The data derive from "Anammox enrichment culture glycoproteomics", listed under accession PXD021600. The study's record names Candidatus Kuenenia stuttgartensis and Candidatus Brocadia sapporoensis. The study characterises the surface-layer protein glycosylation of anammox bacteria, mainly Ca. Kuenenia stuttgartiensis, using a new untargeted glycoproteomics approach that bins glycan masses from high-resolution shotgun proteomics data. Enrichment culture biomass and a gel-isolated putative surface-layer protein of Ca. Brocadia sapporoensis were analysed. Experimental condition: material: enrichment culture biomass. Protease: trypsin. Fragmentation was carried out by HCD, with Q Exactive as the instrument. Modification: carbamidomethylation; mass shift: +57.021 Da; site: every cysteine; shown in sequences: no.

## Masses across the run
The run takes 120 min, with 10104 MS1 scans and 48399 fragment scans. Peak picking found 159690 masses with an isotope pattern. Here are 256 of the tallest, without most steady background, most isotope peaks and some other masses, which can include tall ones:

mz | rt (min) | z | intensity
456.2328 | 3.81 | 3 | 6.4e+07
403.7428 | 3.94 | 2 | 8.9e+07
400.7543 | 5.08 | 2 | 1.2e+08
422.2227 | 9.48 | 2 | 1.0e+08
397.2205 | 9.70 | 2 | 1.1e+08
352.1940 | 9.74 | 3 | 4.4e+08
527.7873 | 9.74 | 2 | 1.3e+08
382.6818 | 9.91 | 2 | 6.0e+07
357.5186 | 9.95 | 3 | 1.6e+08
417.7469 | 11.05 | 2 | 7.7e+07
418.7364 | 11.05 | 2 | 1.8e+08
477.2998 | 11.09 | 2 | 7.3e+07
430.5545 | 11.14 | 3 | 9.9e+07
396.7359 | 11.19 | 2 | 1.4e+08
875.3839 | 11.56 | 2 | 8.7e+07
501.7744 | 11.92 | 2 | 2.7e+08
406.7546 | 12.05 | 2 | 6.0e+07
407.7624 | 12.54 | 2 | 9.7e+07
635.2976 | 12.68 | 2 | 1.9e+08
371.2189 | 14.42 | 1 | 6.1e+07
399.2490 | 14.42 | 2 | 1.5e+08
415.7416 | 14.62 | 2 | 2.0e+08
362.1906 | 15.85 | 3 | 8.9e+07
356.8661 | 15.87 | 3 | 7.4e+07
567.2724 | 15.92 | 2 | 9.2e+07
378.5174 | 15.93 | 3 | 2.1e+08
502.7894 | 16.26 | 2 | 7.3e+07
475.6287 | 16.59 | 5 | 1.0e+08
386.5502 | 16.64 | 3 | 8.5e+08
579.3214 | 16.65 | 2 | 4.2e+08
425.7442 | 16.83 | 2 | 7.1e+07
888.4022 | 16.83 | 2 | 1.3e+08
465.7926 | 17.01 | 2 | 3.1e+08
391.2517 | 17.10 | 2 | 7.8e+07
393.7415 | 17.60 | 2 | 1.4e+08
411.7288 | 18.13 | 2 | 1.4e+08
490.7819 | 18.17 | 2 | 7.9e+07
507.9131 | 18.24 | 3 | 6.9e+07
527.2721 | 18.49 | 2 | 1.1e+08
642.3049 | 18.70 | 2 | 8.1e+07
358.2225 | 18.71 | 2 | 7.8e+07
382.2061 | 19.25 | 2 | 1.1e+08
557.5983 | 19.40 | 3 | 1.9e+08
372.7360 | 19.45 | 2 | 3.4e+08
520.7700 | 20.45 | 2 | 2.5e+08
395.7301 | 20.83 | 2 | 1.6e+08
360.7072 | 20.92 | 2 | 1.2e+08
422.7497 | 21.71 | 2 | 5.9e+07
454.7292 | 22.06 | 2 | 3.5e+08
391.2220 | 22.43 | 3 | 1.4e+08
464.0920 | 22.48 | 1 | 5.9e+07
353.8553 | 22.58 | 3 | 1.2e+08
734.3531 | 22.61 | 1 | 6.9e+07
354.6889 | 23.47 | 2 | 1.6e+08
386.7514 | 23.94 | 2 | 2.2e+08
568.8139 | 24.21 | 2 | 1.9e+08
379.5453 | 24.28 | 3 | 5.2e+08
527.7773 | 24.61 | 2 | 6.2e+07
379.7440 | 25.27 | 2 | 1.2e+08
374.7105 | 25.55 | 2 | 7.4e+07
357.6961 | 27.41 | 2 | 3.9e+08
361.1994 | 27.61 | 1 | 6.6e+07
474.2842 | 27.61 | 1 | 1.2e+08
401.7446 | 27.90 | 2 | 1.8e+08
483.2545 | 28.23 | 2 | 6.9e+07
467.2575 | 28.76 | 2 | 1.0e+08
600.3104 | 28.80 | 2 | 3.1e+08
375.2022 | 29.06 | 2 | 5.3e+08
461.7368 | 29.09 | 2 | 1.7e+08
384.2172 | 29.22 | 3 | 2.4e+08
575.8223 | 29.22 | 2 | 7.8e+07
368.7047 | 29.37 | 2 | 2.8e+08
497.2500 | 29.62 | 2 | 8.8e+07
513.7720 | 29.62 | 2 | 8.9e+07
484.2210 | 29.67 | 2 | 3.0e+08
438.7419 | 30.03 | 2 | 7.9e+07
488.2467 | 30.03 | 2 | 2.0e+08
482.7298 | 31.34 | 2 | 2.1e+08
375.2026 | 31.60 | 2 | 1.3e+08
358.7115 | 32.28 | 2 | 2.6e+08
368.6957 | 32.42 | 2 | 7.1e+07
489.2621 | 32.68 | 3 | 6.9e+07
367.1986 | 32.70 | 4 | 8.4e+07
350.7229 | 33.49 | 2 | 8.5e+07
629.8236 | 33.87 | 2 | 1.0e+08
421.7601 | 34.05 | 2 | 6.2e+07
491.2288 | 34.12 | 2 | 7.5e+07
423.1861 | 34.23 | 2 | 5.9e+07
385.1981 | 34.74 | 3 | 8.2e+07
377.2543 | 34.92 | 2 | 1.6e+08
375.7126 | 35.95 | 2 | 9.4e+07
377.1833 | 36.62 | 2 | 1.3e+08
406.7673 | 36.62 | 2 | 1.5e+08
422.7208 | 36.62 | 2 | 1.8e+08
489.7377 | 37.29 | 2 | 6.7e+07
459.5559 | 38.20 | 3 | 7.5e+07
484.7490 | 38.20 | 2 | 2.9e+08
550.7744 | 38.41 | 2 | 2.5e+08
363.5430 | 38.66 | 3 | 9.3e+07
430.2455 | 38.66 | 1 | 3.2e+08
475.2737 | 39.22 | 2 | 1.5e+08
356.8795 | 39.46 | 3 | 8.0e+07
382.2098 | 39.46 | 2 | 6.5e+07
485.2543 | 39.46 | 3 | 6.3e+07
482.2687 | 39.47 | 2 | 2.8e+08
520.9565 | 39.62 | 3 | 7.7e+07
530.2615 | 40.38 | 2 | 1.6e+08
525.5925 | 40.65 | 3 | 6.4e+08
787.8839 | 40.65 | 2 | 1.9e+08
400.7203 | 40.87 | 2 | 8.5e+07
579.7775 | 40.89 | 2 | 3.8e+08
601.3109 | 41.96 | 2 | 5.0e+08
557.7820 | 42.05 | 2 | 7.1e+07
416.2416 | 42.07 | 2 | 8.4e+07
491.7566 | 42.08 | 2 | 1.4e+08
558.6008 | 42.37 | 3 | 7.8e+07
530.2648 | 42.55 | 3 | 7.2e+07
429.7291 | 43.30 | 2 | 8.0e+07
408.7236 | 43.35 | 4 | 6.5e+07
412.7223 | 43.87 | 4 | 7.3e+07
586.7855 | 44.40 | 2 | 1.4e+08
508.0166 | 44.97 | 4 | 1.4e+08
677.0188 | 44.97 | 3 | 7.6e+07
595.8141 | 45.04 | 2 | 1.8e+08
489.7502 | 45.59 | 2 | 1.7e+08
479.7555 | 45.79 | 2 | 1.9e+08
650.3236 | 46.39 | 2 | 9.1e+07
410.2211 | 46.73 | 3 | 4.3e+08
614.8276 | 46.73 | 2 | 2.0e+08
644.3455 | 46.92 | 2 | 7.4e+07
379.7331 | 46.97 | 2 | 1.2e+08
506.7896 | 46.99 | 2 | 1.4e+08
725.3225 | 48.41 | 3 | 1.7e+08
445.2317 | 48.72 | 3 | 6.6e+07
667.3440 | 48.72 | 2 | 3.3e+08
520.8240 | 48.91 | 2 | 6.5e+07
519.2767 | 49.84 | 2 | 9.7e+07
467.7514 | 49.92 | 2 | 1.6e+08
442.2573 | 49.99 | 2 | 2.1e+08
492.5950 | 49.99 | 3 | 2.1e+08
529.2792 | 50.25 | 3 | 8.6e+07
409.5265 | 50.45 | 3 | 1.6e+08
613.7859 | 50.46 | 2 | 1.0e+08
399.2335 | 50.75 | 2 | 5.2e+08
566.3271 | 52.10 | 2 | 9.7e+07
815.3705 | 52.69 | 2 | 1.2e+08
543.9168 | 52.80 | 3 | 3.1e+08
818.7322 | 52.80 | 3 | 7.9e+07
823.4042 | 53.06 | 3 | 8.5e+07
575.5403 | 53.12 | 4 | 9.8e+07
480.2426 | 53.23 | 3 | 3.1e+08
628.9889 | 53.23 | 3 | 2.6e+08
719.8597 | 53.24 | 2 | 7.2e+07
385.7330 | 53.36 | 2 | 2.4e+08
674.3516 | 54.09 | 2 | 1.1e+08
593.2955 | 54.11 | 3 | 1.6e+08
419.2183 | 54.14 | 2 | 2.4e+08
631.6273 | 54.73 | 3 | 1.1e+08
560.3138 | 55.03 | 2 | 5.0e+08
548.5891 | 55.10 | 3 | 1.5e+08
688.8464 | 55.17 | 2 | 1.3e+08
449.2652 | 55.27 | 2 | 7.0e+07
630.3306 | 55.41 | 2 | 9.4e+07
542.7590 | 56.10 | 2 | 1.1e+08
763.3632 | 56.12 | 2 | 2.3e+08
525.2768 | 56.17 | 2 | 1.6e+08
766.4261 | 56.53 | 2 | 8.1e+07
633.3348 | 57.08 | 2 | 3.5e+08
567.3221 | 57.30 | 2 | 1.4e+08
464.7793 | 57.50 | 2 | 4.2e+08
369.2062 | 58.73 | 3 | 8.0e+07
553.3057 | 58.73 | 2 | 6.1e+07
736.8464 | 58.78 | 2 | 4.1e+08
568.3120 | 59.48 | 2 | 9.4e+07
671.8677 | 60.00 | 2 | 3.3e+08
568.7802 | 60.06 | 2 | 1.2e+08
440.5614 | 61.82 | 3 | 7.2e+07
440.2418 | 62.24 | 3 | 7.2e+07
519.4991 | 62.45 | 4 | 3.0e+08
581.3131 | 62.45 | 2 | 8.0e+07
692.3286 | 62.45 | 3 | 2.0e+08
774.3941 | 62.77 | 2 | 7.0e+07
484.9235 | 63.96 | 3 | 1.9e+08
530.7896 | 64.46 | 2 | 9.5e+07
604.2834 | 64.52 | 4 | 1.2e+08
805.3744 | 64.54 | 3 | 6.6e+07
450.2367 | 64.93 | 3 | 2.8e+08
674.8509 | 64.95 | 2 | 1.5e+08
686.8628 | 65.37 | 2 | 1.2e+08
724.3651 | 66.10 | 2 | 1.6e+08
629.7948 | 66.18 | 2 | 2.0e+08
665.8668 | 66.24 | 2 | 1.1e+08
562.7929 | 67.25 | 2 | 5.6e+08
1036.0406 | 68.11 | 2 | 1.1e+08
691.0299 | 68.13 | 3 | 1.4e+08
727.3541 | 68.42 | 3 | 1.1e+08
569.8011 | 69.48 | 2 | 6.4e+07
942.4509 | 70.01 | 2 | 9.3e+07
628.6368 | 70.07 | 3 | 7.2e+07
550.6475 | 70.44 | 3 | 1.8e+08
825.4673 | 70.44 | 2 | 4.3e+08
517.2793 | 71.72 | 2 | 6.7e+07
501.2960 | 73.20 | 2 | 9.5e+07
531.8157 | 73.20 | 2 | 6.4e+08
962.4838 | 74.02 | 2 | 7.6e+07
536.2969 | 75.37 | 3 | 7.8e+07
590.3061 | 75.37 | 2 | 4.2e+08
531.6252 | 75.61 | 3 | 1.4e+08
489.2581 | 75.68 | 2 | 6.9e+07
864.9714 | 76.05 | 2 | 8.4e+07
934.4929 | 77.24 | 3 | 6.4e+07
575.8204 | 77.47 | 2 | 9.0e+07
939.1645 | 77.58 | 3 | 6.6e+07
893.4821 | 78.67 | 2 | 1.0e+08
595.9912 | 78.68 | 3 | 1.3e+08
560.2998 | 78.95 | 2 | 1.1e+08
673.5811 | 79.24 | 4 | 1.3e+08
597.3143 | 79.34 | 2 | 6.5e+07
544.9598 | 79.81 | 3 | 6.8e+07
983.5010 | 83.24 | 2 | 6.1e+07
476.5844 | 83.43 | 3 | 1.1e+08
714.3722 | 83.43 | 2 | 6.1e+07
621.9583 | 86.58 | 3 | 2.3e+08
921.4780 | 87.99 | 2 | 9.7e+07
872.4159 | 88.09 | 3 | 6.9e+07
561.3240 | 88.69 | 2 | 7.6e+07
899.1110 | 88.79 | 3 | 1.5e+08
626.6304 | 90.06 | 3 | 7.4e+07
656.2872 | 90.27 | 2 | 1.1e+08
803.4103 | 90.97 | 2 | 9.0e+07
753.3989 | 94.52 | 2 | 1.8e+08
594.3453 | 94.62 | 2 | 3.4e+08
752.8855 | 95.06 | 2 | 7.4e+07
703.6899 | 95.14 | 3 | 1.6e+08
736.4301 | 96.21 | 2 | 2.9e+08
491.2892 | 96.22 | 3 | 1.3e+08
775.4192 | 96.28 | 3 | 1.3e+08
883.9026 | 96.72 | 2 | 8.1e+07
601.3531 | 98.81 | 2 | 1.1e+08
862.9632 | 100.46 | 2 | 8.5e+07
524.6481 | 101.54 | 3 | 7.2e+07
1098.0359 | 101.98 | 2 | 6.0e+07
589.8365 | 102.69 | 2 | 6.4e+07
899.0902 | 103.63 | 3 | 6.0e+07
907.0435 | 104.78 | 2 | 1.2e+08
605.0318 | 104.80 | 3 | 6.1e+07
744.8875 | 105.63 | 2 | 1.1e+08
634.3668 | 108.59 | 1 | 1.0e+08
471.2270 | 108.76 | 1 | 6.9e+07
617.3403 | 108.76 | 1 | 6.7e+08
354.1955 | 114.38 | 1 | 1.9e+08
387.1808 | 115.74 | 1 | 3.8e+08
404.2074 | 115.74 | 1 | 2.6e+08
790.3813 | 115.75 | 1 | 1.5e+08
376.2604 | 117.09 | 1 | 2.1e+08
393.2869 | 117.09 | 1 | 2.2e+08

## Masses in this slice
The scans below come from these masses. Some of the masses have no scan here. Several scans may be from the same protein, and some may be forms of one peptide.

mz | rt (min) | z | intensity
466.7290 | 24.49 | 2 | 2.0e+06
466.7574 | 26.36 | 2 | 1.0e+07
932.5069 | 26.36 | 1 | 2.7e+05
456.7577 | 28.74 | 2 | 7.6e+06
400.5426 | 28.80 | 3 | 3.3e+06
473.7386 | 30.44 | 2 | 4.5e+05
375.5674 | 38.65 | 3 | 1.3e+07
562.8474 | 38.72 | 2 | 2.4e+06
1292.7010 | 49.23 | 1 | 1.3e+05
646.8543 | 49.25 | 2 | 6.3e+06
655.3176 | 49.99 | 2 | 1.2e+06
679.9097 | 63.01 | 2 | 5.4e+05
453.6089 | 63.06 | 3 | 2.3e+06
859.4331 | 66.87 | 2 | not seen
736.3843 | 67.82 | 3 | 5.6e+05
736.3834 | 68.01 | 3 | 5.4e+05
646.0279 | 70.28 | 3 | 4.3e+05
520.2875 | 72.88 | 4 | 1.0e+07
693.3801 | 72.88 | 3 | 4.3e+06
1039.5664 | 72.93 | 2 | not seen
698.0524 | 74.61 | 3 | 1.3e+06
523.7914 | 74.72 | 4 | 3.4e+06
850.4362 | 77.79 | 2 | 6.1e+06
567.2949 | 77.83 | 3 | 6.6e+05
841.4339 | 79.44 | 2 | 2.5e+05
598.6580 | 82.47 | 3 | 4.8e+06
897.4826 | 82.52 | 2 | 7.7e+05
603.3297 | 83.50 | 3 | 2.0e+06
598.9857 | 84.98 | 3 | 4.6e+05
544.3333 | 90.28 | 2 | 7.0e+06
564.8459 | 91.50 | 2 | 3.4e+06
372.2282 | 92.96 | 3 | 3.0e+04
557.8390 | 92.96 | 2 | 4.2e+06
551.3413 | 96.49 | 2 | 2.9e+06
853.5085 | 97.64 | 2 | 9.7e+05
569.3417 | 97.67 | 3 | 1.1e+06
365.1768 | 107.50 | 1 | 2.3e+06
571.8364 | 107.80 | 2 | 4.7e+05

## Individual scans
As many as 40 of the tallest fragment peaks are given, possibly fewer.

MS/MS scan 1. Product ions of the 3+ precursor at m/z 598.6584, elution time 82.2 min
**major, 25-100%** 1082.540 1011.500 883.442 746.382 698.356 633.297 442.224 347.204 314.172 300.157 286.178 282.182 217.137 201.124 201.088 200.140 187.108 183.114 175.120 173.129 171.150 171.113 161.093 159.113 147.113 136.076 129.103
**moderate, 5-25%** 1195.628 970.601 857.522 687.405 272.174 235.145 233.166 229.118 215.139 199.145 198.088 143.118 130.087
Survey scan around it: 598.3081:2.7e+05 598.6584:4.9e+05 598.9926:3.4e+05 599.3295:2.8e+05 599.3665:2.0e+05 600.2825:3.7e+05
Shortlist: {"ISVVAEIAQHLGNDTAR": "99%"}
Source protein: ATP synthase subunit beta (atpD, Q1Q3H0, Kuenenia stuttgartiensis)
Fragment matches:
ion	m/z
y1+	175.12
y3+	347.20
y6+	633.30
y7+	746.38
y8+	883.44
y8++	442.22
y9+	1011.50
y10+	1082.54
y11+	1195.63
y13++	698.36
b2+	201.12
b2-H2O+	183.11
b3-H2O+	282.18
a2+	173.13
internal-VA-CO	143.12
internal-SV-CO	159.11
internal-VA	171.11
internal-VV-CO	171.15
internal-SV	187.11
internal-VV	199.15
internal-AE	201.09
internal-SVV	286.18
internal-VAE	300.16
internal-AEI	314.17

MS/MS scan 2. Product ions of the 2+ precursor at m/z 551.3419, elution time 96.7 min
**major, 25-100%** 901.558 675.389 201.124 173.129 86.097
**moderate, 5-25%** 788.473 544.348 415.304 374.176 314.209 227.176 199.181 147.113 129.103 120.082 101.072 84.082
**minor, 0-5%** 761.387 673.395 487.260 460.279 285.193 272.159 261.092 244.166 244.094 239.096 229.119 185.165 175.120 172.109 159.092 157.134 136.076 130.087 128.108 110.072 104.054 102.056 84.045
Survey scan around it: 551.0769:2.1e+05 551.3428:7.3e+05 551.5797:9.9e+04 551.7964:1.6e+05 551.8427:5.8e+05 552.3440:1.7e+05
Shortlist: {"TVLIMELIR(+14.02)": "85%"}
Source protein: ATP synthase subunit beta (atpD, Q1Q3H0, Kuenenia stuttgartiensis)
Fragment matches:
ion	m/z
y3+	415.30
y4+	544.35
y5+	675.39
y6+	788.47
y7+	901.56
b2+	201.12
b3+	314.21
y1-NH3+	172.11
y2-NH3+	285.19
a2+	173.13
internal-LI-CO	199.18
internal-LI	227.18
internal-ME	261.09
internal-IME	374.18
internal-LIME	487.26
imm E-H2O	84.05
imm L/I	86.10
imm E	102.06
imm M	104.05

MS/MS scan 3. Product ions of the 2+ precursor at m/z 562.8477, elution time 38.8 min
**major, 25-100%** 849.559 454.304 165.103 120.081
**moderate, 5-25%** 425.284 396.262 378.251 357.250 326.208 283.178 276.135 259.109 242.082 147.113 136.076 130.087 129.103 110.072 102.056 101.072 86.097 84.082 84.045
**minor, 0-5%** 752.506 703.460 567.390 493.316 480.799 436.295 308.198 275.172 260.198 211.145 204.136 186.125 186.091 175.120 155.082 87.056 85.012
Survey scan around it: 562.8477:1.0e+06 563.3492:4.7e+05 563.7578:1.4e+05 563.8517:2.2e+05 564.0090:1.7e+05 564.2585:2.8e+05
Shortlist: {"FQPGKLPPIK": "99%"}
Source protein: ATP synthase subunit beta (atpD, Q1Q3H0, Kuenenia stuttgartiensis)
Fragment matches:
ion	m/z
y1+	147.11
y2+	260.20
y3+	357.25
y4+	454.30
y5+	567.39
y7+	752.51
y8+	849.56
y8++	425.28
b2+	276.14
y1-H2O+	129.10
y1-NH3+	130.09
y4-H2O+	436.30
y9-NH3++	480.80
b2-NH3+	259.11
internal-PG	155.08
internal-GK	186.13
internal-LP	211.15
internal-PGK	283.18
internal-LPP	308.20
internal-PGKL	396.26
internal-PGKLP	493.32
imm Q-NH3	84.05
imm K-NH3	84.08
imm L/I	86.10
imm Q	101.07
imm F	120.08

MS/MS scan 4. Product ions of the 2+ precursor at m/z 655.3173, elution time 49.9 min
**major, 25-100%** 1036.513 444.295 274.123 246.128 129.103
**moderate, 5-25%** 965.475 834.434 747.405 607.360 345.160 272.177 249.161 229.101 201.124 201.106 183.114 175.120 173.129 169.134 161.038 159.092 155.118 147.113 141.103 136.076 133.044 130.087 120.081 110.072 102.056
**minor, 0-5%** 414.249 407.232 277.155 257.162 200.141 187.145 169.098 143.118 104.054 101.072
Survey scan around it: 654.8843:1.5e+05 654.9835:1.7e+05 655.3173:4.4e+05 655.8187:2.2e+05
Shortlist: {"CIAMSSTDGLVR": "99%"}
Source protein: ATP synthase subunit beta (atpD, Q1Q3H0, Kuenenia stuttgartiensis)
Fragment matches:
ion	m/z
y1+	175.12
y4+	444.30
y7+	747.41
y8+	834.43
y9+	965.48
y10+	1036.51
b2+	274.12
b3+	345.16
y2-NH3+	257.16
a1+	133.04
a2+	246.13
imm M	104.05

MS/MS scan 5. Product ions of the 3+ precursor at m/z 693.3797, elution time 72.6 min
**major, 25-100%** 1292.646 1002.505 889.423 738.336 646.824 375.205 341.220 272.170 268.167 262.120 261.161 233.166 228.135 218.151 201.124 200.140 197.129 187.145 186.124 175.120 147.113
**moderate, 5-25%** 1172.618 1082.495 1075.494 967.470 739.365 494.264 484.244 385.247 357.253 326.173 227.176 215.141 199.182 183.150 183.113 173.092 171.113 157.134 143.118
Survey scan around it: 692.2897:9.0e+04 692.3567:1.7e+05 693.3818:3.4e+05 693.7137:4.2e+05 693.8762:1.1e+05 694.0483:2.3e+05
Shortlist: {"IFNLLGKPIDTKEDFEAK": "99%"}
Source protein: ATP synthase subunit beta (atpD, Q1Q3H0, Kuenenia stuttgartiensis)
Fragment matches:
ion	m/z
y1+	147.11
y2+	218.15
y4+	494.26
y6+	738.34
y8+	967.47
y8++	484.24
y9+	1082.50
y11+	1292.65
y11++	646.82
b2+	261.16
b3+	375.21
y2-H2O+	200.14
y2-NH3+	201.12
a2+	233.17
internal-LG-CO	143.12
internal-LG	171.11
internal-GK	186.12
internal-LL-CO	199.18
internal-LL	227.18
internal-NL	228.14
internal-FN	262.12
internal-PID	326.17
internal-NLL	341.22
Likely also present: ITAVLPYYGYAR [z=2] - y1+ 175.12, b2+ 215.14, b4+ 385.25, y7+ 889.42, y8+ 1002.51, y10+ 1172.62

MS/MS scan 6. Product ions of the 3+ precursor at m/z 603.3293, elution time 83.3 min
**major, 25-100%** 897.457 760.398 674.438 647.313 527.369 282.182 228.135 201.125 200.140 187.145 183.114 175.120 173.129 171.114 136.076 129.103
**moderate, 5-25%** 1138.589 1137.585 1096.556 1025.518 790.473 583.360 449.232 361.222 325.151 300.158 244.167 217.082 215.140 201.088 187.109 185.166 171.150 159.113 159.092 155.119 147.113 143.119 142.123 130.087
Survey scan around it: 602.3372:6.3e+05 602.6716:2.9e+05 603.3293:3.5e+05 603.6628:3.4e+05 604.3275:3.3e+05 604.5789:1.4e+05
Shortlist: {"ISVVAEIAQHLGND(+14.02)TAR": "20%", "ISVVAEIAQHLGNDTAR(+14.02)": "10%"}
Source protein: ATP synthase subunit beta (atpD, Q1Q3H0, Kuenenia stuttgartiensis), if the peptide is right
Fragment matches (top candidate):
ion	m/z
y1+	175.12
y6+	647.31
y7+	760.40
y8+	897.46
y8++	449.23
y9+	1025.52
y10+	1096.56
b2+	201.13
b2-H2O+	183.11
b3-H2O+	282.18
a2+	173.13
internal-VAE	300.16

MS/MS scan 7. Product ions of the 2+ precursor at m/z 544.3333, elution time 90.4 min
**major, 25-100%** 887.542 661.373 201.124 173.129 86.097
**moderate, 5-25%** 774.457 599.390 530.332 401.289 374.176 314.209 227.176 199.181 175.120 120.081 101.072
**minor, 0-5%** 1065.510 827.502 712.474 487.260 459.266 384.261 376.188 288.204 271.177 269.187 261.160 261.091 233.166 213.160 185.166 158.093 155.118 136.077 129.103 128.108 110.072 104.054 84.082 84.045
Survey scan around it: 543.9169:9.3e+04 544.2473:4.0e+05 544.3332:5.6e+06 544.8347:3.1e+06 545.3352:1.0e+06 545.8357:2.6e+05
Compared with scan 2, this peptide measures about 14.02 Da lighter. Shared peaks include that scan's b2+ and b3+. Moved by the same mass: that scan's y3+ to 401.29, y4+ to 530.33, y5+ to 661.37, y6+ to 774.46, y7+ to 887.54.
Shortlist: {"TVLIMELIR": "99%"}
Source protein: ATP synthase subunit beta (atpD, Q1Q3H0, Kuenenia stuttgartiensis)
Fragment matches:
ion	m/z
y1+	175.12
y2+	288.20
y3+	401.29
y4+	530.33
y5+	661.37
y6+	774.46
y7+	887.54
b2+	201.12
b3+	314.21
y1-NH3+	158.09
y2-NH3+	271.18
y3-NH3+	384.26
a2+	173.13
internal-VL-CO	185.17
internal-LI-CO	199.18
internal-VL	213.16
internal-LI	227.18
internal-ME	261.09
internal-IME	374.18
internal-LIME	487.26
imm E-H2O	84.05
imm L/I	86.10
imm M	104.05

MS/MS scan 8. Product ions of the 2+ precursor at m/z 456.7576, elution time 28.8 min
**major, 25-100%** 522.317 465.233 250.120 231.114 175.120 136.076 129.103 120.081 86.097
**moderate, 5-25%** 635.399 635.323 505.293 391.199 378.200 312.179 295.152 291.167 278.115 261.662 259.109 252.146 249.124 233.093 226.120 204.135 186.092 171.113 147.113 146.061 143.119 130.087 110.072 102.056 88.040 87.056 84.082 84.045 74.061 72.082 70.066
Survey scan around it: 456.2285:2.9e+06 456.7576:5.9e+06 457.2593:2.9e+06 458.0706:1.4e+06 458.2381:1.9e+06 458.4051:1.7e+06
Shortlist: {"NYLPIHR": "85%"}
Source protein: ATP synthase subunit beta (atpD, Q1Q3H0, Kuenenia stuttgartiensis)
Fragment matches:
ion	m/z
y1+	175.12
y2+	312.18
y4+	522.32
y4++	261.66
y5+	635.40
b2+	278.12
b3+	391.20
y2-NH3+	295.15
y4-NH3+	505.29
a1+	87.06
a2+	250.12
imm P	70.07
imm L/I	86.10
imm H	110.07
imm Y	136.08

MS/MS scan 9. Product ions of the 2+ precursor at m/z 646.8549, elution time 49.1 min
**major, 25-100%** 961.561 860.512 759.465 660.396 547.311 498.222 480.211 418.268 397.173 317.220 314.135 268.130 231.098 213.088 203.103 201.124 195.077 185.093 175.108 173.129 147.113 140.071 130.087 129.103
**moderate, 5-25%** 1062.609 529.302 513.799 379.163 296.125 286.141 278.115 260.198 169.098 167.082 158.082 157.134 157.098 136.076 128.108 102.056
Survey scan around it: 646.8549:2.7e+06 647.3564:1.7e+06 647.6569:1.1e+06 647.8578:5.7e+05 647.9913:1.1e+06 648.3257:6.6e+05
Shortlist: {"ETTTTVLETGLK": "99%"}
Source protein: ATP synthase subunit beta (atpD, Q1Q3H0, Kuenenia stuttgartiensis)
Fragment matches:
ion	m/z
y1+	147.11
y2+	260.20
y3+	317.22
y4+	418.27
y5+	547.31
y6+	660.40
y7+	759.47
y8+	860.51
y9+	961.56
y10+	1062.61
b2+	231.10
y1-H2O+	129.10
y1-NH3+	130.09
y5-H2O+	529.30
b2-H2O+	213.09
b3-H2O+	314.14
a1+	102.06
a2+	203.10
internal-TV-CO	173.13
internal-TV	201.12

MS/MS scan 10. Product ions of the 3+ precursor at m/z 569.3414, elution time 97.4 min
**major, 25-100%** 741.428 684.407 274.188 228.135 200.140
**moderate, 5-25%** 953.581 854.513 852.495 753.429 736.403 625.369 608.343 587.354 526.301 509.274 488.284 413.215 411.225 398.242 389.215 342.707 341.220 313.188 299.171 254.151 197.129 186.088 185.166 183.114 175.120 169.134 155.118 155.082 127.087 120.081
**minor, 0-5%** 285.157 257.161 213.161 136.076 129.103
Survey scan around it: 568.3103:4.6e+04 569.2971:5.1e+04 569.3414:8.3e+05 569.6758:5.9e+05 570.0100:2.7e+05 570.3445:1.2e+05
Shortlist: {"NIGQIVQVIGPVVDVR": "99%"}
Source protein: ATP synthase subunit beta (atpD, Q1Q3H0, Kuenenia stuttgartiensis)
Fragment matches:
ion	m/z
y1+	175.12
y2+	274.19
y3+	389.22
y4+	488.28
y5+	587.35
y6+	684.41
y6++	342.71
y7+	741.43
y8+	854.51
y9+	953.58
b2+	228.14
b3+	285.16
b4+	413.22
b5+	526.30
b6+	625.37
b7+	753.43
b8+	852.50
b5-NH3+	509.27
b6-NH3+	608.34
b7-NH3+	736.40
a2+	200.14
a3+	257.16
internal-GP-CO	127.09
internal-GP	155.08
internal-PV-CO	169.13
internal-IV-CO	185.17
internal-GQ	186.09
internal-PV	197.13
internal-IV	213.16
internal-GPV	254.15
internal-IGQ	299.17
internal-QIV	341.22
internal-GQIV	398.24
internal-PVVD	411.23

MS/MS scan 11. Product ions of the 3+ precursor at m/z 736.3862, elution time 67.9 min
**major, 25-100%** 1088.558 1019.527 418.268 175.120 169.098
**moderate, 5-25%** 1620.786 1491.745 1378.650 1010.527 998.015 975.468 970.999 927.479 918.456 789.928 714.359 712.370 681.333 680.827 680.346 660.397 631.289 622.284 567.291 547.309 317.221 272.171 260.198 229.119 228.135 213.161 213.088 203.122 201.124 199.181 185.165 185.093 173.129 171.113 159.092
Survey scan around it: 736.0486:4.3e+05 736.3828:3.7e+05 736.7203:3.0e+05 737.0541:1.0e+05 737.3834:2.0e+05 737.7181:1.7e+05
Shortlist: {"APPSFEERETTTTVLETGLK picked at isotope +1": "90%"}
Source protein: ATP synthase subunit beta (atpD, Q1Q3H0, Kuenenia stuttgartiensis)
Fragment matches:
ion	m/z
y2+	260.20
y3+	317.22
y4+	418.27
y5+	547.31
y6+	660.40
y16++	927.48
y17++	971.00
y18++	1019.53
y19+++	712.37
b2+	169.10
y4-NH3++	201.12
y18-H2O++	1010.53
internal-GL	171.11
internal-PS	185.09
internal-VL-CO	185.17
internal-VL	213.16

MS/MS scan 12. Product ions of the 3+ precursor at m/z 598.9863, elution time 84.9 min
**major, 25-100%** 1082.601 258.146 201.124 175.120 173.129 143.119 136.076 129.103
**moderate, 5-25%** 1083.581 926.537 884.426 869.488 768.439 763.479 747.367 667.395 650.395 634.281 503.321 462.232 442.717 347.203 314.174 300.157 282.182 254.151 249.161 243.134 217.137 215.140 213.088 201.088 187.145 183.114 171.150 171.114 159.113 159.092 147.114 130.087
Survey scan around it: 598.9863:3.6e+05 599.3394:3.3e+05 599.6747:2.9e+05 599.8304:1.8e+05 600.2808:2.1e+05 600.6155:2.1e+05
Relative to scan 1, the neutral mass is about 0.98 Da heavier. Shared peaks include scan 1's b2+, y1+ and y3+. Shifted by that mass, divided by the ion's charge: scan 1's y6+ to 634.28, y7+ to 747.37, y8+ to 884.43, y8++ to 442.72.
Shortlist: {"ISVVAEIAQHLGN(+0.98)DTAR": "90%"}
Source protein: ATP synthase subunit beta (atpD, Q1Q3H0, Kuenenia stuttgartiensis)
Fragment matches:
ion	m/z
y1+	175.12
y3+	347.20
y4+	462.23
y6+	634.28
y7+	747.37
y8+	884.43
y8++	442.72
b2+	201.12
b2-H2O+	183.11
b3-H2O+	282.18
a2+	173.13
internal-VAE	300.16
internal-AEI	314.17

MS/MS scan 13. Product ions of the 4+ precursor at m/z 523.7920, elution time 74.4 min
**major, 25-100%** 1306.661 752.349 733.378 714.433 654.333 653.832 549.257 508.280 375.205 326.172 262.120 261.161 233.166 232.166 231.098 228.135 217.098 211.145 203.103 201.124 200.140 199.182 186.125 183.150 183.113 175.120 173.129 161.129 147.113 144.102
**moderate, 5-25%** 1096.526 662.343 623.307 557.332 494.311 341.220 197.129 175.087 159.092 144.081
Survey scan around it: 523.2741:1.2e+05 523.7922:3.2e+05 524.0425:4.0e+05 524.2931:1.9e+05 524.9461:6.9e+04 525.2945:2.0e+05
Shortlist: {"IFNLLGKPIDTKEDFE(+14.02)AK": "25%", "IFNLLGKPIDTKEDFEAK(+14.02)": "10%"}
Source protein: ATP synthase subunit beta (atpD, Q1Q3H0, Kuenenia stuttgartiensis), if the peptide is right
Fragment matches (top candidate):
ion	m/z
y1+	147.11
y4+	508.28
y5+	623.31
y6+	752.35
y9+	1096.53
y11+	1306.66
y11++	653.83
b2+	261.16
b3+	375.21
y2-H2O+	200.14
y2-NH3+	201.12
a2+	233.17
internal-PID	326.17
internal-NLL	341.22
y11++ isotope	654.33

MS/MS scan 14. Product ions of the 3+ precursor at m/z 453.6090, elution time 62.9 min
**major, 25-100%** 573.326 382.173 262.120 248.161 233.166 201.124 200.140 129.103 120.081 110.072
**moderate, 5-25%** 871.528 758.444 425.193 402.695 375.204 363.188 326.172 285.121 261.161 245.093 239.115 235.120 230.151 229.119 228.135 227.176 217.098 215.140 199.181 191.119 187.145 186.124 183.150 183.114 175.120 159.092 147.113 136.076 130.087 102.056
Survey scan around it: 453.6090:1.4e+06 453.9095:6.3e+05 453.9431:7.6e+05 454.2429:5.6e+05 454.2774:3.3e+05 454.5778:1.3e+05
Compared with scan 5, the neutral mass is about 719.31 Da lighter. Recurring here: that scan's b2+, b3+ and y1+. Moved by the same mass: scan 5's y8+ to 248.16 (y2+ here), y9+ to 363.19 (y3+ here), y11+ to 573.33 (y5+ here).
Shortlist: {"IFNLLGKPIDTK": "99%"}
Source protein: ATP synthase subunit beta (atpD, Q1Q3H0, Kuenenia stuttgartiensis)
Fragment matches:
ion	m/z
y1+	147.11
y2+	248.16
y3+	363.19
y5+	573.33
y7+	758.44
y8+	871.53
b2+	261.16
b3+	375.20
y1-H2O+	129.10
y1-NH3+	130.09
y2-H2O+	230.15
a2+	233.17
internal-GK	186.12
internal-LL-CO	199.18
internal-NL-CO	200.14
internal-ID-CO	201.12
internal-LL	227.18
internal-NL	228.14
internal-ID	229.12
internal-FN	262.12
internal-PID	326.17
imm F	120.08

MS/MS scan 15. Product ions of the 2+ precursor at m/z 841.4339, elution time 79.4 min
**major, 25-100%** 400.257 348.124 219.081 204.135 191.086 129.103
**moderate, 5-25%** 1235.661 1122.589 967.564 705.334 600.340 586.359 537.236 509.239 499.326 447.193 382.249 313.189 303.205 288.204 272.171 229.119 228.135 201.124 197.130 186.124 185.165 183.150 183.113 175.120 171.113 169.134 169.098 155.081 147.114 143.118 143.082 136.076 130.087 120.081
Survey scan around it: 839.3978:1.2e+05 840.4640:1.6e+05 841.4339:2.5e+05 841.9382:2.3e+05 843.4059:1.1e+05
Shortlist: {"SMEVLD(-18.01)DGGPISVPVGK": "40%", "SMEVLDD(-18.01)GGPISVPVGK": "40%"}
Source protein: ATP synthase subunit beta (atpD, Q1Q3H0, Kuenenia stuttgartiensis)
Fragment matches (top candidate):
ion	m/z
y1+	147.11
y2+	204.14
y3+	303.21
y4+	400.26
y5+	499.33
y6+	586.36
y12+	1122.59
y13+	1235.66
b2+	219.08
b3+	348.12
b4+	447.19
y1-H2O+	129.10
y1-NH3+	130.09
y2-H2O+	186.12
y4-H2O+	382.25
a2+	191.09
internal-GP	155.08
internal-VP-CO	169.13
internal-IS-H2O	183.11
internal-VP	197.13
internal-IS	201.12
internal-EV	229.12

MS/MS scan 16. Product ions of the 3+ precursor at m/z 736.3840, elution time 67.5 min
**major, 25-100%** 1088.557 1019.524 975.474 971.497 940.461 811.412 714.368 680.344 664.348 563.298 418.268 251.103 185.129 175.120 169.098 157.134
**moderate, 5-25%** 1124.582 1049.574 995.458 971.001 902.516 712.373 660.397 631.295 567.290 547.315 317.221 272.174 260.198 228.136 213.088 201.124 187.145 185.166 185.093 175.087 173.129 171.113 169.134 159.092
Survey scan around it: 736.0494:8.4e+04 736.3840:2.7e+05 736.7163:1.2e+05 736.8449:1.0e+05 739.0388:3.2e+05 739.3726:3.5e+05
Shortlist: {"APPSFEERETTTTVLETGLK picked at isotope +1": "90%"}
Source protein: ATP synthase subunit beta (atpD, Q1Q3H0, Kuenenia stuttgartiensis)
Fragment matches:
ion	m/z
y2+	260.20
y3+	317.22
y4+	418.27
y5+	547.32
y6+	660.40
y17++	971.00
y18++	1019.52
y19+++	712.37
b2+	169.10
y4-NH3++	201.12
y17++ isotope	971.50

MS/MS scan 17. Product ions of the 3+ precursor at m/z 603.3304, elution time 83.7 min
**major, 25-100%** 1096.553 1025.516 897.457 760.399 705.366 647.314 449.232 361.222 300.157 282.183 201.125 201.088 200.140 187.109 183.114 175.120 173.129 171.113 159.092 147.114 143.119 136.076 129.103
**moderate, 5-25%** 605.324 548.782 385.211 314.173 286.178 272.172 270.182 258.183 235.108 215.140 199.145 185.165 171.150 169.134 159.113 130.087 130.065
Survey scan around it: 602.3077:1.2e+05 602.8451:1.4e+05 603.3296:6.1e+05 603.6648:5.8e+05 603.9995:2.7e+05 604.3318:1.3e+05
Shortlist: unknown

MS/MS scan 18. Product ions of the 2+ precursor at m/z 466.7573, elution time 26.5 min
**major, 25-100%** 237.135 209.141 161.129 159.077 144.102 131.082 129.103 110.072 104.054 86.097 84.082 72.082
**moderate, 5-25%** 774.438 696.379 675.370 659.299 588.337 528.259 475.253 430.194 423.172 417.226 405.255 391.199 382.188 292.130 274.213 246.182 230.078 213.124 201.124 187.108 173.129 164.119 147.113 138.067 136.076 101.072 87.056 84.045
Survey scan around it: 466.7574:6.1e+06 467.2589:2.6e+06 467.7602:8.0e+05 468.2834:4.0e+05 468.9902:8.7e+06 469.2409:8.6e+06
Shortlist: {"SAVSINDVK": "99%"}
Source protein: ATP synthase subunit beta (atpD, Q1Q3H0, Kuenenia stuttgartiensis)
Fragment matches:
ion	m/z
y1+	147.11
y2+	246.18
y4+	475.25
y5+	588.34
y6+	675.37
y7+	774.44
b2+	159.08
y1-H2O+	129.10
a2+	131.08
internal-SIND	430.19
imm V	72.08
imm K-NH3	84.08
imm L/I	86.10
imm N	87.06

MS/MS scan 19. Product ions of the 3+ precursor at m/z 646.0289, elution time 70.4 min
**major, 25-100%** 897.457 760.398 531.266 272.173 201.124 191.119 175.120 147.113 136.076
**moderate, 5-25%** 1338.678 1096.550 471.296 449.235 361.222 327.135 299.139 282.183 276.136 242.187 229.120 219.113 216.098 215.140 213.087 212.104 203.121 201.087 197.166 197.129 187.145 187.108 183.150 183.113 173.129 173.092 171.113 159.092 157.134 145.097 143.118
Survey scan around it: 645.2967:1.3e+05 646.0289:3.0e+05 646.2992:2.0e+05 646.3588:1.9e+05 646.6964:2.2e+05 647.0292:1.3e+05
Shortlist: none found

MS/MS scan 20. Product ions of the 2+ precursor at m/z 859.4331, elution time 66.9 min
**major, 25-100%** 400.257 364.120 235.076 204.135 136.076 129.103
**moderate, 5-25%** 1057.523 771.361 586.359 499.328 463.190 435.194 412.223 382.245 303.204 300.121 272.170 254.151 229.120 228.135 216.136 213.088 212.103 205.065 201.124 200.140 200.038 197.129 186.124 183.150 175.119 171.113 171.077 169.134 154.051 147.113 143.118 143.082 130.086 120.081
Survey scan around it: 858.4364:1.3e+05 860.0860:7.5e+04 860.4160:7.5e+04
Shortlist: {"SM(+15.99)EVLDDGGPISVPVGK picked at isotope +2": "99%"}
Source protein: ATP synthase subunit beta (atpD, Q1Q3H0, Kuenenia stuttgartiensis)
Fragment matches:
ion	m/z
y1+	147.11
y2+	204.14
y3+	303.20
y4+	400.26
y5+	499.33
y6+	586.36
b2+	235.08
b3+	364.12
b4+	463.19
y1-H2O+	129.10
y1-NH3+	130.09
y2-H2O+	186.12
y4-H2O+	382.25
b2-CH4SO+	171.08
b3-CH4SO+	300.12
a4+	435.19
internal-VP-CO	169.13
internal-VP	197.13
internal-IS	201.12
internal-GGP	212.10
internal-EV	229.12
internal-PVG	254.15

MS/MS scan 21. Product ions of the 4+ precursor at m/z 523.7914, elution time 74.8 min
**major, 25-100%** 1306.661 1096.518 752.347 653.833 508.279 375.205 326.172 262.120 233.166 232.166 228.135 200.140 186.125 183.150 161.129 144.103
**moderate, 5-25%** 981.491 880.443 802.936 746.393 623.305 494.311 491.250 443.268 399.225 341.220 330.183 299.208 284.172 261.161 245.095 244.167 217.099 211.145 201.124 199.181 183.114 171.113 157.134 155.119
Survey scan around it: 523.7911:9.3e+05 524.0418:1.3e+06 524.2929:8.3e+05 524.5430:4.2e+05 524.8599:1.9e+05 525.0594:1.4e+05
Shortlist: not identified

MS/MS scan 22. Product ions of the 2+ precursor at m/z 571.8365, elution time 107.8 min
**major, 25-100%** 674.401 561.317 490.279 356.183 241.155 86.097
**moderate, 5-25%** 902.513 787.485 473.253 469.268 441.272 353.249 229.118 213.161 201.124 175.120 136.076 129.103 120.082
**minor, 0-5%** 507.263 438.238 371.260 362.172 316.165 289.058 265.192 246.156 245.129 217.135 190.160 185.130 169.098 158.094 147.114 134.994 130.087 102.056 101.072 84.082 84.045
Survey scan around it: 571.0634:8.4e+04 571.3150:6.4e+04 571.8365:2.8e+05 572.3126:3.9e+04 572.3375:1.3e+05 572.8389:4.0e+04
Shortlist: {"(+27.99)-VIDLLAPFAR": "85%"}
Source protein: ATP synthase subunit beta (atpD, Q1Q3H0, Kuenenia stuttgartiensis)
Fragment matches:
ion	m/z
y1+	175.12
y2+	246.16
y4+	490.28
y5+	561.32
y6+	674.40
y7+	787.49
y8+	902.51
b2+	241.16
b3+	356.18
b4+	469.27
y1-NH3+	158.09
y4-NH3+	473.25
a2+	213.16
a4+	441.27
internal-AP	169.10
internal-LA	185.13
internal-ID-CO	201.12
internal-PF-CO	217.14
internal-ID	229.12
internal-PF	245.13
internal-APF	316.17
imm L/I	86.10
imm F	120.08

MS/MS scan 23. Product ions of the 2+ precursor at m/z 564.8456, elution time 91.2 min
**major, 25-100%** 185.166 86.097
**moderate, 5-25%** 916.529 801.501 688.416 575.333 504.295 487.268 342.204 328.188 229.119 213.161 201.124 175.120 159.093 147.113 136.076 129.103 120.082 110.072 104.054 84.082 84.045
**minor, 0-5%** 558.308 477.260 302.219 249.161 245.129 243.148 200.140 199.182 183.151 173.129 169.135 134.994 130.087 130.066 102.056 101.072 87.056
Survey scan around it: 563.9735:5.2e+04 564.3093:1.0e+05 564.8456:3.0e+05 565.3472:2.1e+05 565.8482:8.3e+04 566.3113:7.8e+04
Shortlist: {"VIDLLAPFAR(+14.02)": "40%"}
Source protein: ATP synthase subunit beta (atpD, Q1Q3H0, Kuenenia stuttgartiensis), if the peptide is right
Fragment matches:
ion	m/z
y4+	504.30
y5+	575.33
y6+	688.42
y7+	801.50
y8+	916.53
b2+	213.16
b3+	328.19
y2-NH3+	243.15
y4-NH3+	487.27
y5-NH3+	558.31
a2+	185.17
internal-ID-CO	201.12
internal-ID	229.12
internal-PF	245.13
internal-IDL	342.20
imm L/I	86.10
imm F	120.08

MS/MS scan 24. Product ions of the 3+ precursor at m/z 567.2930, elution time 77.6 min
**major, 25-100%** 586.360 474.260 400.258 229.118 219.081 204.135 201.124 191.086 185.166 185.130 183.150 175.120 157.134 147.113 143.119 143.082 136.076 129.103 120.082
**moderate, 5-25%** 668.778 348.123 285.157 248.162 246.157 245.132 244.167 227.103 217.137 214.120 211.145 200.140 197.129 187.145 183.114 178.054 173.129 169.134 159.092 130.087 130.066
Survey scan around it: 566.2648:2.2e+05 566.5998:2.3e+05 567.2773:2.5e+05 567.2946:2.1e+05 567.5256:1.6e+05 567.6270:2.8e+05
Shortlist: {"SMEVLDDGGPISVPVGK": "90%"}
Source protein: ATP synthase subunit beta (atpD, Q1Q3H0, Kuenenia stuttgartiensis)
Fragment matches:
ion	m/z
y1+	147.11
y2+	204.14
y4+	400.26
y6+	586.36
b2+	219.08
b3+	348.12
y1-H2O+	129.10
y1-NH3+	130.09
a2+	191.09

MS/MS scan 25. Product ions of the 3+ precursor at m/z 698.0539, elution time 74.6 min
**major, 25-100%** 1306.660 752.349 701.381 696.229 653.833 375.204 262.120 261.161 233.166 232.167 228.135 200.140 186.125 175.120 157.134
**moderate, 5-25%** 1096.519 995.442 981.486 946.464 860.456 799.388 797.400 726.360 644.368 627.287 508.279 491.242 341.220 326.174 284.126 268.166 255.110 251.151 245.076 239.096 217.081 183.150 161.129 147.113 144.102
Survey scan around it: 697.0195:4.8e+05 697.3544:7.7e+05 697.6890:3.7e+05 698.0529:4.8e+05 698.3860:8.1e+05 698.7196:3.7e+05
Shortlist: {"IFNLLGKPIDTKEDFEAK(+14.02)": "30%", "IFNLLGKPIDTKEDFE(+14.02)AK": "5%"}
Source protein: ATP synthase subunit beta (atpD, Q1Q3H0, Kuenenia stuttgartiensis), if the peptide is right
Fragment matches (top candidate):
ion	m/z
y1+	161.13
y2+	232.17
y4+	508.28
y6+	752.35
y8+	981.49
y9+	1096.52
y11+	1306.66
y11++	653.83
b2+	261.16
b3+	375.20
y1-NH3+	144.10
a2+	233.17
internal-PID	326.17
internal-NLL	341.22

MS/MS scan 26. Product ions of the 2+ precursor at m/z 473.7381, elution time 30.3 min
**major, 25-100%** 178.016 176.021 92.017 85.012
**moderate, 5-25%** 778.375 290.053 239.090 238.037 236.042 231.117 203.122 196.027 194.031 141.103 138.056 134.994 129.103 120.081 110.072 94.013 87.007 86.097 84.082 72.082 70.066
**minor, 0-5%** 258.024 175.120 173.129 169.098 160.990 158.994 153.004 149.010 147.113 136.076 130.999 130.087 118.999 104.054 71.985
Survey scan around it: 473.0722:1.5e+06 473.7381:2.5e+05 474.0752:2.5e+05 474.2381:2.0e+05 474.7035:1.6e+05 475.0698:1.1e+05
Shortlist: not identified

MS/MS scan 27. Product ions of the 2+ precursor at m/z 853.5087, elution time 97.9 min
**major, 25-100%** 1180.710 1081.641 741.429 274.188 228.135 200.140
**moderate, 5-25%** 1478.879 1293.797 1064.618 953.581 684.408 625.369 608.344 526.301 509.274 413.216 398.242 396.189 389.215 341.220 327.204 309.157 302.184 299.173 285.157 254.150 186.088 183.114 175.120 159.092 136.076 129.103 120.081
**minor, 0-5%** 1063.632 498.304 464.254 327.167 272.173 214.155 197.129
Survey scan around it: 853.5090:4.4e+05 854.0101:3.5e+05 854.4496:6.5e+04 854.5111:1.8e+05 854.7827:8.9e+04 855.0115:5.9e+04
Same neutral mass as scan 10, in a different charge state and at about the same time. Recurring here: that scan's b5+, b6+, y1+, y2+, y3+, y6+, y7+ and y9+.
Shortlist: {"NIGQIVQVIGPVVDVR": "99%"}
Source protein: ATP synthase subunit beta (atpD, Q1Q3H0, Kuenenia stuttgartiensis)
Fragment matches:
ion	m/z
y1+	175.12
y2+	274.19
y3+	389.22
y6+	684.41
y7+	741.43
y9+	953.58
y10+	1081.64
y11+	1180.71
y12+	1293.80
y14+	1478.88
b2+	228.14
b3+	285.16
b4+	413.22
b5+	526.30
b6+	625.37
y10-H2O+	1063.63
y10-NH3+	1064.62
b4-NH3+	396.19
b5-NH3+	509.27
b6-NH3+	608.34
a2+	200.14
a5+	498.30
internal-GQ	186.09
internal-PV	197.13
internal-GPV	254.15
internal-IGQ	299.17
internal-VQV	327.20
internal-QIV	341.22
internal-GQIV	398.24

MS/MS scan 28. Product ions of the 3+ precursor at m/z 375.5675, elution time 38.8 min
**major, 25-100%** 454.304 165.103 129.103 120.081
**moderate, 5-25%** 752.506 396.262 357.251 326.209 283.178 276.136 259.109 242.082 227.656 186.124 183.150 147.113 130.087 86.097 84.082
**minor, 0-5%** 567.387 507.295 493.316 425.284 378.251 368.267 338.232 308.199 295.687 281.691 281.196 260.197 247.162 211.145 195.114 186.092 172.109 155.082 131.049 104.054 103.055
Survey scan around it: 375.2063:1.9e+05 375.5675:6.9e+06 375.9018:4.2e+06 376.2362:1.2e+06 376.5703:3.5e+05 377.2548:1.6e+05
Same neutral mass as scan 3, at another charge and at about the same time. Recurring here: scan 3's b2+, y1+, y2+, y3+, y4+, y5+, y7+ and y8++.
Shortlist: {"FQPGKLPPIK": "99%"}
Source protein: ATP synthase subunit beta (atpD, Q1Q3H0, Kuenenia stuttgartiensis)
Fragment matches:
ion	m/z
y1+	147.11
y2+	260.20
y3+	357.25
y4+	454.30
y4++	227.66
y5+	567.39
y7+	752.51
y8++	425.28
b2+	276.14
y1-H2O+	129.10
y1-NH3+	130.09
b2-NH3+	259.11
internal-PG	155.08
internal-LP-CO	183.15
internal-GK	186.12
internal-PP	195.11
internal-LP	211.15
internal-PGK	283.18
internal-LPP	308.20
internal-PGKL	396.26
internal-PGKLP	493.32
imm K-NH3	84.08
imm L/I	86.10
imm F	120.08

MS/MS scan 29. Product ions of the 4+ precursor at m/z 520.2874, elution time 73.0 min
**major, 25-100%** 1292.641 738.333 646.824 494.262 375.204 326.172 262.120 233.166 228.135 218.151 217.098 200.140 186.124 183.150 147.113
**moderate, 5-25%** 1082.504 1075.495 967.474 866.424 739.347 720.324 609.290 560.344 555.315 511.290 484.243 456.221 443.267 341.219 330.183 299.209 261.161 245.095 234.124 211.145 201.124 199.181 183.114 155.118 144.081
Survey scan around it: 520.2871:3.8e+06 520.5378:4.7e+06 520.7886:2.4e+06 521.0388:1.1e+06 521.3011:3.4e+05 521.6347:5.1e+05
The same neutral mass as scan 5, at another charge and at about the same time. Shared peaks include that scan's y2+, y4+, y6+, y8+, y8++, y9+, y11+ and y11++.
Shortlist: {"IFNLLGKPIDTKEDFEAK": "99%"}
Source protein: ATP synthase subunit beta (atpD, Q1Q3H0, Kuenenia stuttgartiensis)
Fragment matches:
ion	m/z
y1+	147.11
y2+	218.15
y4+	494.26
y5+	609.29
y6+	738.33
y7+	866.42
y8+	967.47
y8++	484.24
y9+	1082.50
y11+	1292.64
y11++	646.82
b2+	261.16
b3+	375.20
y2-H2O+	200.14
y2-NH3+	201.12
y6-H2O+	720.32
a2+	233.17
internal-PI-CO	183.15
internal-GK	186.12
internal-PI	211.15
internal-NL	228.14
internal-FN-CO	234.12
internal-FN	262.12
internal-LGK	299.21
internal-PID	326.17
internal-NLL	341.22
internal-PIDTK	555.32

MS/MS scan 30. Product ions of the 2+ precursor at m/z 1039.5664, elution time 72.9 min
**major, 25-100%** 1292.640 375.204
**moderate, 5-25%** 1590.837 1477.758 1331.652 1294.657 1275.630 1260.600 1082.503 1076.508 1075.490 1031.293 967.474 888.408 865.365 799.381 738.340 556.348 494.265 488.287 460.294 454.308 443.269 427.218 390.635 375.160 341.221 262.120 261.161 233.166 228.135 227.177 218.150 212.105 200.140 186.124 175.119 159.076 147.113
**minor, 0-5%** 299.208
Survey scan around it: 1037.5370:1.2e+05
Same neutral mass as scan 5, in a different charge state and at about the same time. The peaks in common include scan 5's b3+, y1+, y2+, y4+, y6+, y8+, y9+ and y11+.
Shortlist: {"IFNLLGKPIDTKEDFEAK": "99%"}
Source protein: ATP synthase subunit beta (atpD, Q1Q3H0, Kuenenia stuttgartiensis)
Fragment matches:
ion	m/z
y1+	147.11
y2+	218.15
y4+	494.27
y6+	738.34
y8+	967.47
y9+	1082.50
y11+	1292.64
y13+	1477.76
y14+	1590.84
b2+	261.16
b3+	375.20
b4+	488.29
y2-H2O+	200.14
a2+	233.17
a4+	460.29
internal-GK	186.12
internal-LL	227.18
internal-NL	228.14
internal-FN	262.12
internal-LGK	299.21
internal-NLL	341.22
internal-PIDT	427.22

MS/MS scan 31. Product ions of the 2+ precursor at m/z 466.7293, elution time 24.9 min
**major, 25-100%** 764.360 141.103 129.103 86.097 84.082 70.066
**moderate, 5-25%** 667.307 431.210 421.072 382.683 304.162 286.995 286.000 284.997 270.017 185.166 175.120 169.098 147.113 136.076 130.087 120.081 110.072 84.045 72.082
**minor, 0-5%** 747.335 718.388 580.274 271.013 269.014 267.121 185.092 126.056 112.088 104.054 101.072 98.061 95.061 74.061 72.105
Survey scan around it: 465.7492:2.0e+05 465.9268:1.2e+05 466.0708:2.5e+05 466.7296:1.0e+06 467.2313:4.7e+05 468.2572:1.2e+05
Shortlist: {"APPSFEER": "99%"}
Source protein: ATP synthase subunit beta (atpD, Q1Q3H0, Kuenenia stuttgartiensis)
Fragment matches:
ion	m/z
y1+	175.12
y2+	304.16
y4+	580.27
y5+	667.31
y6+	764.36
y6++	382.68
y7++	431.21
b2+	169.10
y6-NH3+	747.34
a2+	141.10
internal-PS	185.09
imm P	70.07
imm E-H2O	84.05
imm R-NH3	112.09
imm F	120.08

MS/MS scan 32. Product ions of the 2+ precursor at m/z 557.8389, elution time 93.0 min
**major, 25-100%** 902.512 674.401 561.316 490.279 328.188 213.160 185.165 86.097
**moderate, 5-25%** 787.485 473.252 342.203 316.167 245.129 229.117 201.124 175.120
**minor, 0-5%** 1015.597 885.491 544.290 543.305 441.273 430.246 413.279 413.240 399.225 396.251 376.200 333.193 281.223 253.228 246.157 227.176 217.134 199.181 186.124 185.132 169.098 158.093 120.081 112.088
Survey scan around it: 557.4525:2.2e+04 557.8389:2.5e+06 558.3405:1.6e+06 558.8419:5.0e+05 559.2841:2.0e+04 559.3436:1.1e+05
Relative to scan 22, the neutral mass is about 28.00 Da lighter. Shared peaks include scan 22's y1+, y2+, y4+, y5+, y6+, y7+ and y8+. Moved by the same mass: that scan's b2+ to 213.16, b3+ to 328.19, b4+ to 441.27.
Shortlist: {"VIDLLAPFAR": "99%"}
Source protein: ATP synthase subunit beta (atpD, Q1Q3H0, Kuenenia stuttgartiensis)
Fragment matches:
ion	m/z
y1+	175.12
y2+	246.16
y4+	490.28
y5+	561.32
y6+	674.40
y7+	787.49
y8+	902.51
y9+	1015.60
b2+	213.16
b3+	328.19
b4+	441.27
y1-NH3+	158.09
y3-NH3+	376.20
y4-NH3+	473.25
y5-NH3+	544.29
y8-NH3+	885.49
a2+	185.17
a4+	413.28
internal-AP	169.10
internal-LL-CO	199.18
internal-ID-CO	201.12
internal-PF-CO	217.13
internal-LL	227.18
internal-ID	229.12
internal-PF	245.13
internal-APF	316.17
internal-IDL	342.20
internal-DLLA	413.24
imm L/I	86.10
imm R-NH3	112.09
imm F	120.08

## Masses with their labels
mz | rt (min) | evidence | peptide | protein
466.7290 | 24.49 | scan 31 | APPSFEER | atpD
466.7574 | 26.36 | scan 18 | SAVSINDVK | atpD
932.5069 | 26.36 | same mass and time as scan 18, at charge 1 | SAVSINDVK | atpD
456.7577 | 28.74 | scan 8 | NYLPIHR | atpD
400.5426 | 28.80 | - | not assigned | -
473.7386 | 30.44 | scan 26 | not assigned | -
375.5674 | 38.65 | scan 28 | FQPGKLPPIK | atpD
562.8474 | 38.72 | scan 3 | FQPGKLPPIK | atpD
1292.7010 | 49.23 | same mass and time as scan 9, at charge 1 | ETTTTVLETGLK | atpD
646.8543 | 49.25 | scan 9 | ETTTTVLETGLK | atpD
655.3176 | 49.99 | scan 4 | CIAMSSTDGLVR | atpD
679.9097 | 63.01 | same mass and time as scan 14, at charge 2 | IFNLLGKPIDTK | atpD
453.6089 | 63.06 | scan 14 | IFNLLGKPIDTK | atpD
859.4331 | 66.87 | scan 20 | SM(+15.99)EVLDDGGPISVPVGK picked at isotope +2 | atpD
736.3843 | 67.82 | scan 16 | APPSFEERETTTTVLETGLK picked at isotope +1 | atpD
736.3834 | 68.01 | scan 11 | APPSFEERETTTTVLETGLK picked at isotope +1 | atpD
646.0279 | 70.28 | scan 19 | not assigned | -
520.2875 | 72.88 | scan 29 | IFNLLGKPIDTKEDFEAK | atpD
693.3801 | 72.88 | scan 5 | IFNLLGKPIDTKEDFEAK | atpD
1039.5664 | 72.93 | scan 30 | IFNLLGKPIDTKEDFEAK | atpD
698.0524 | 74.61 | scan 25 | IFNLLGKPIDTKEDFEAK(+14.02) (only a guess) | atpD, if the peptide is right
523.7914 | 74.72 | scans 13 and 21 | IFNLLGKPIDTKEDFE(+14.02)AK (only a guess) | atpD, if the peptide is right
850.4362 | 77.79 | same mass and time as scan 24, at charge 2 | SMEVLDDGGPISVPVGK | atpD
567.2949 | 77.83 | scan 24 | SMEVLDDGGPISVPVGK | atpD
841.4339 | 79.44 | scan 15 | SMEVLD(-18.01)DGGPISVPVGK (site uncertain) | atpD
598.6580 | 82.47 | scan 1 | ISVVAEIAQHLGNDTAR | atpD
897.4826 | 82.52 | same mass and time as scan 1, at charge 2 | ISVVAEIAQHLGNDTAR | atpD
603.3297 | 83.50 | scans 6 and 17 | ISVVAEIAQHLGND(+14.02)TAR (only a guess) | atpD, if the peptide is right
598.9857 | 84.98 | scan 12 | ISVVAEIAQHLGN(+0.98)DTAR | atpD
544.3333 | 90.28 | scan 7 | TVLIMELIR | atpD
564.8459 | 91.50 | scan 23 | VIDLLAPFAR(+14.02) (only a guess) | atpD, if the peptide is right
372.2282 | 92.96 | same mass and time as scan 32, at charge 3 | VIDLLAPFAR | atpD
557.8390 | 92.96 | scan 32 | VIDLLAPFAR | atpD
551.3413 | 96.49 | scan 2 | TVLIMELIR(+14.02) | atpD
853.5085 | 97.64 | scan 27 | NIGQIVQVIGPVVDVR | atpD
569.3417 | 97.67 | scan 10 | NIGQIVQVIGPVVDVR | atpD
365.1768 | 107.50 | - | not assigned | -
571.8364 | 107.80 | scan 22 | (+27.99)-VIDLLAPFAR | atpD

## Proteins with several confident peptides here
- Scans 1, 2, 3, 4, 5, 7, 8, 9, 10, 11, 12, 14, 15, 16, 18, 20, 22, 24, 27, 28, 29, 30, 31 and 32: 14 peptides of ATP synthase subunit beta (atpD, Q1Q3H0, Kuenenia stuttgartiensis). These scans cover residues 8-42, 45-90, 96-150 and 165-173 of its 471 residues. Scans 6, 13, 23 and 25 may belong here too.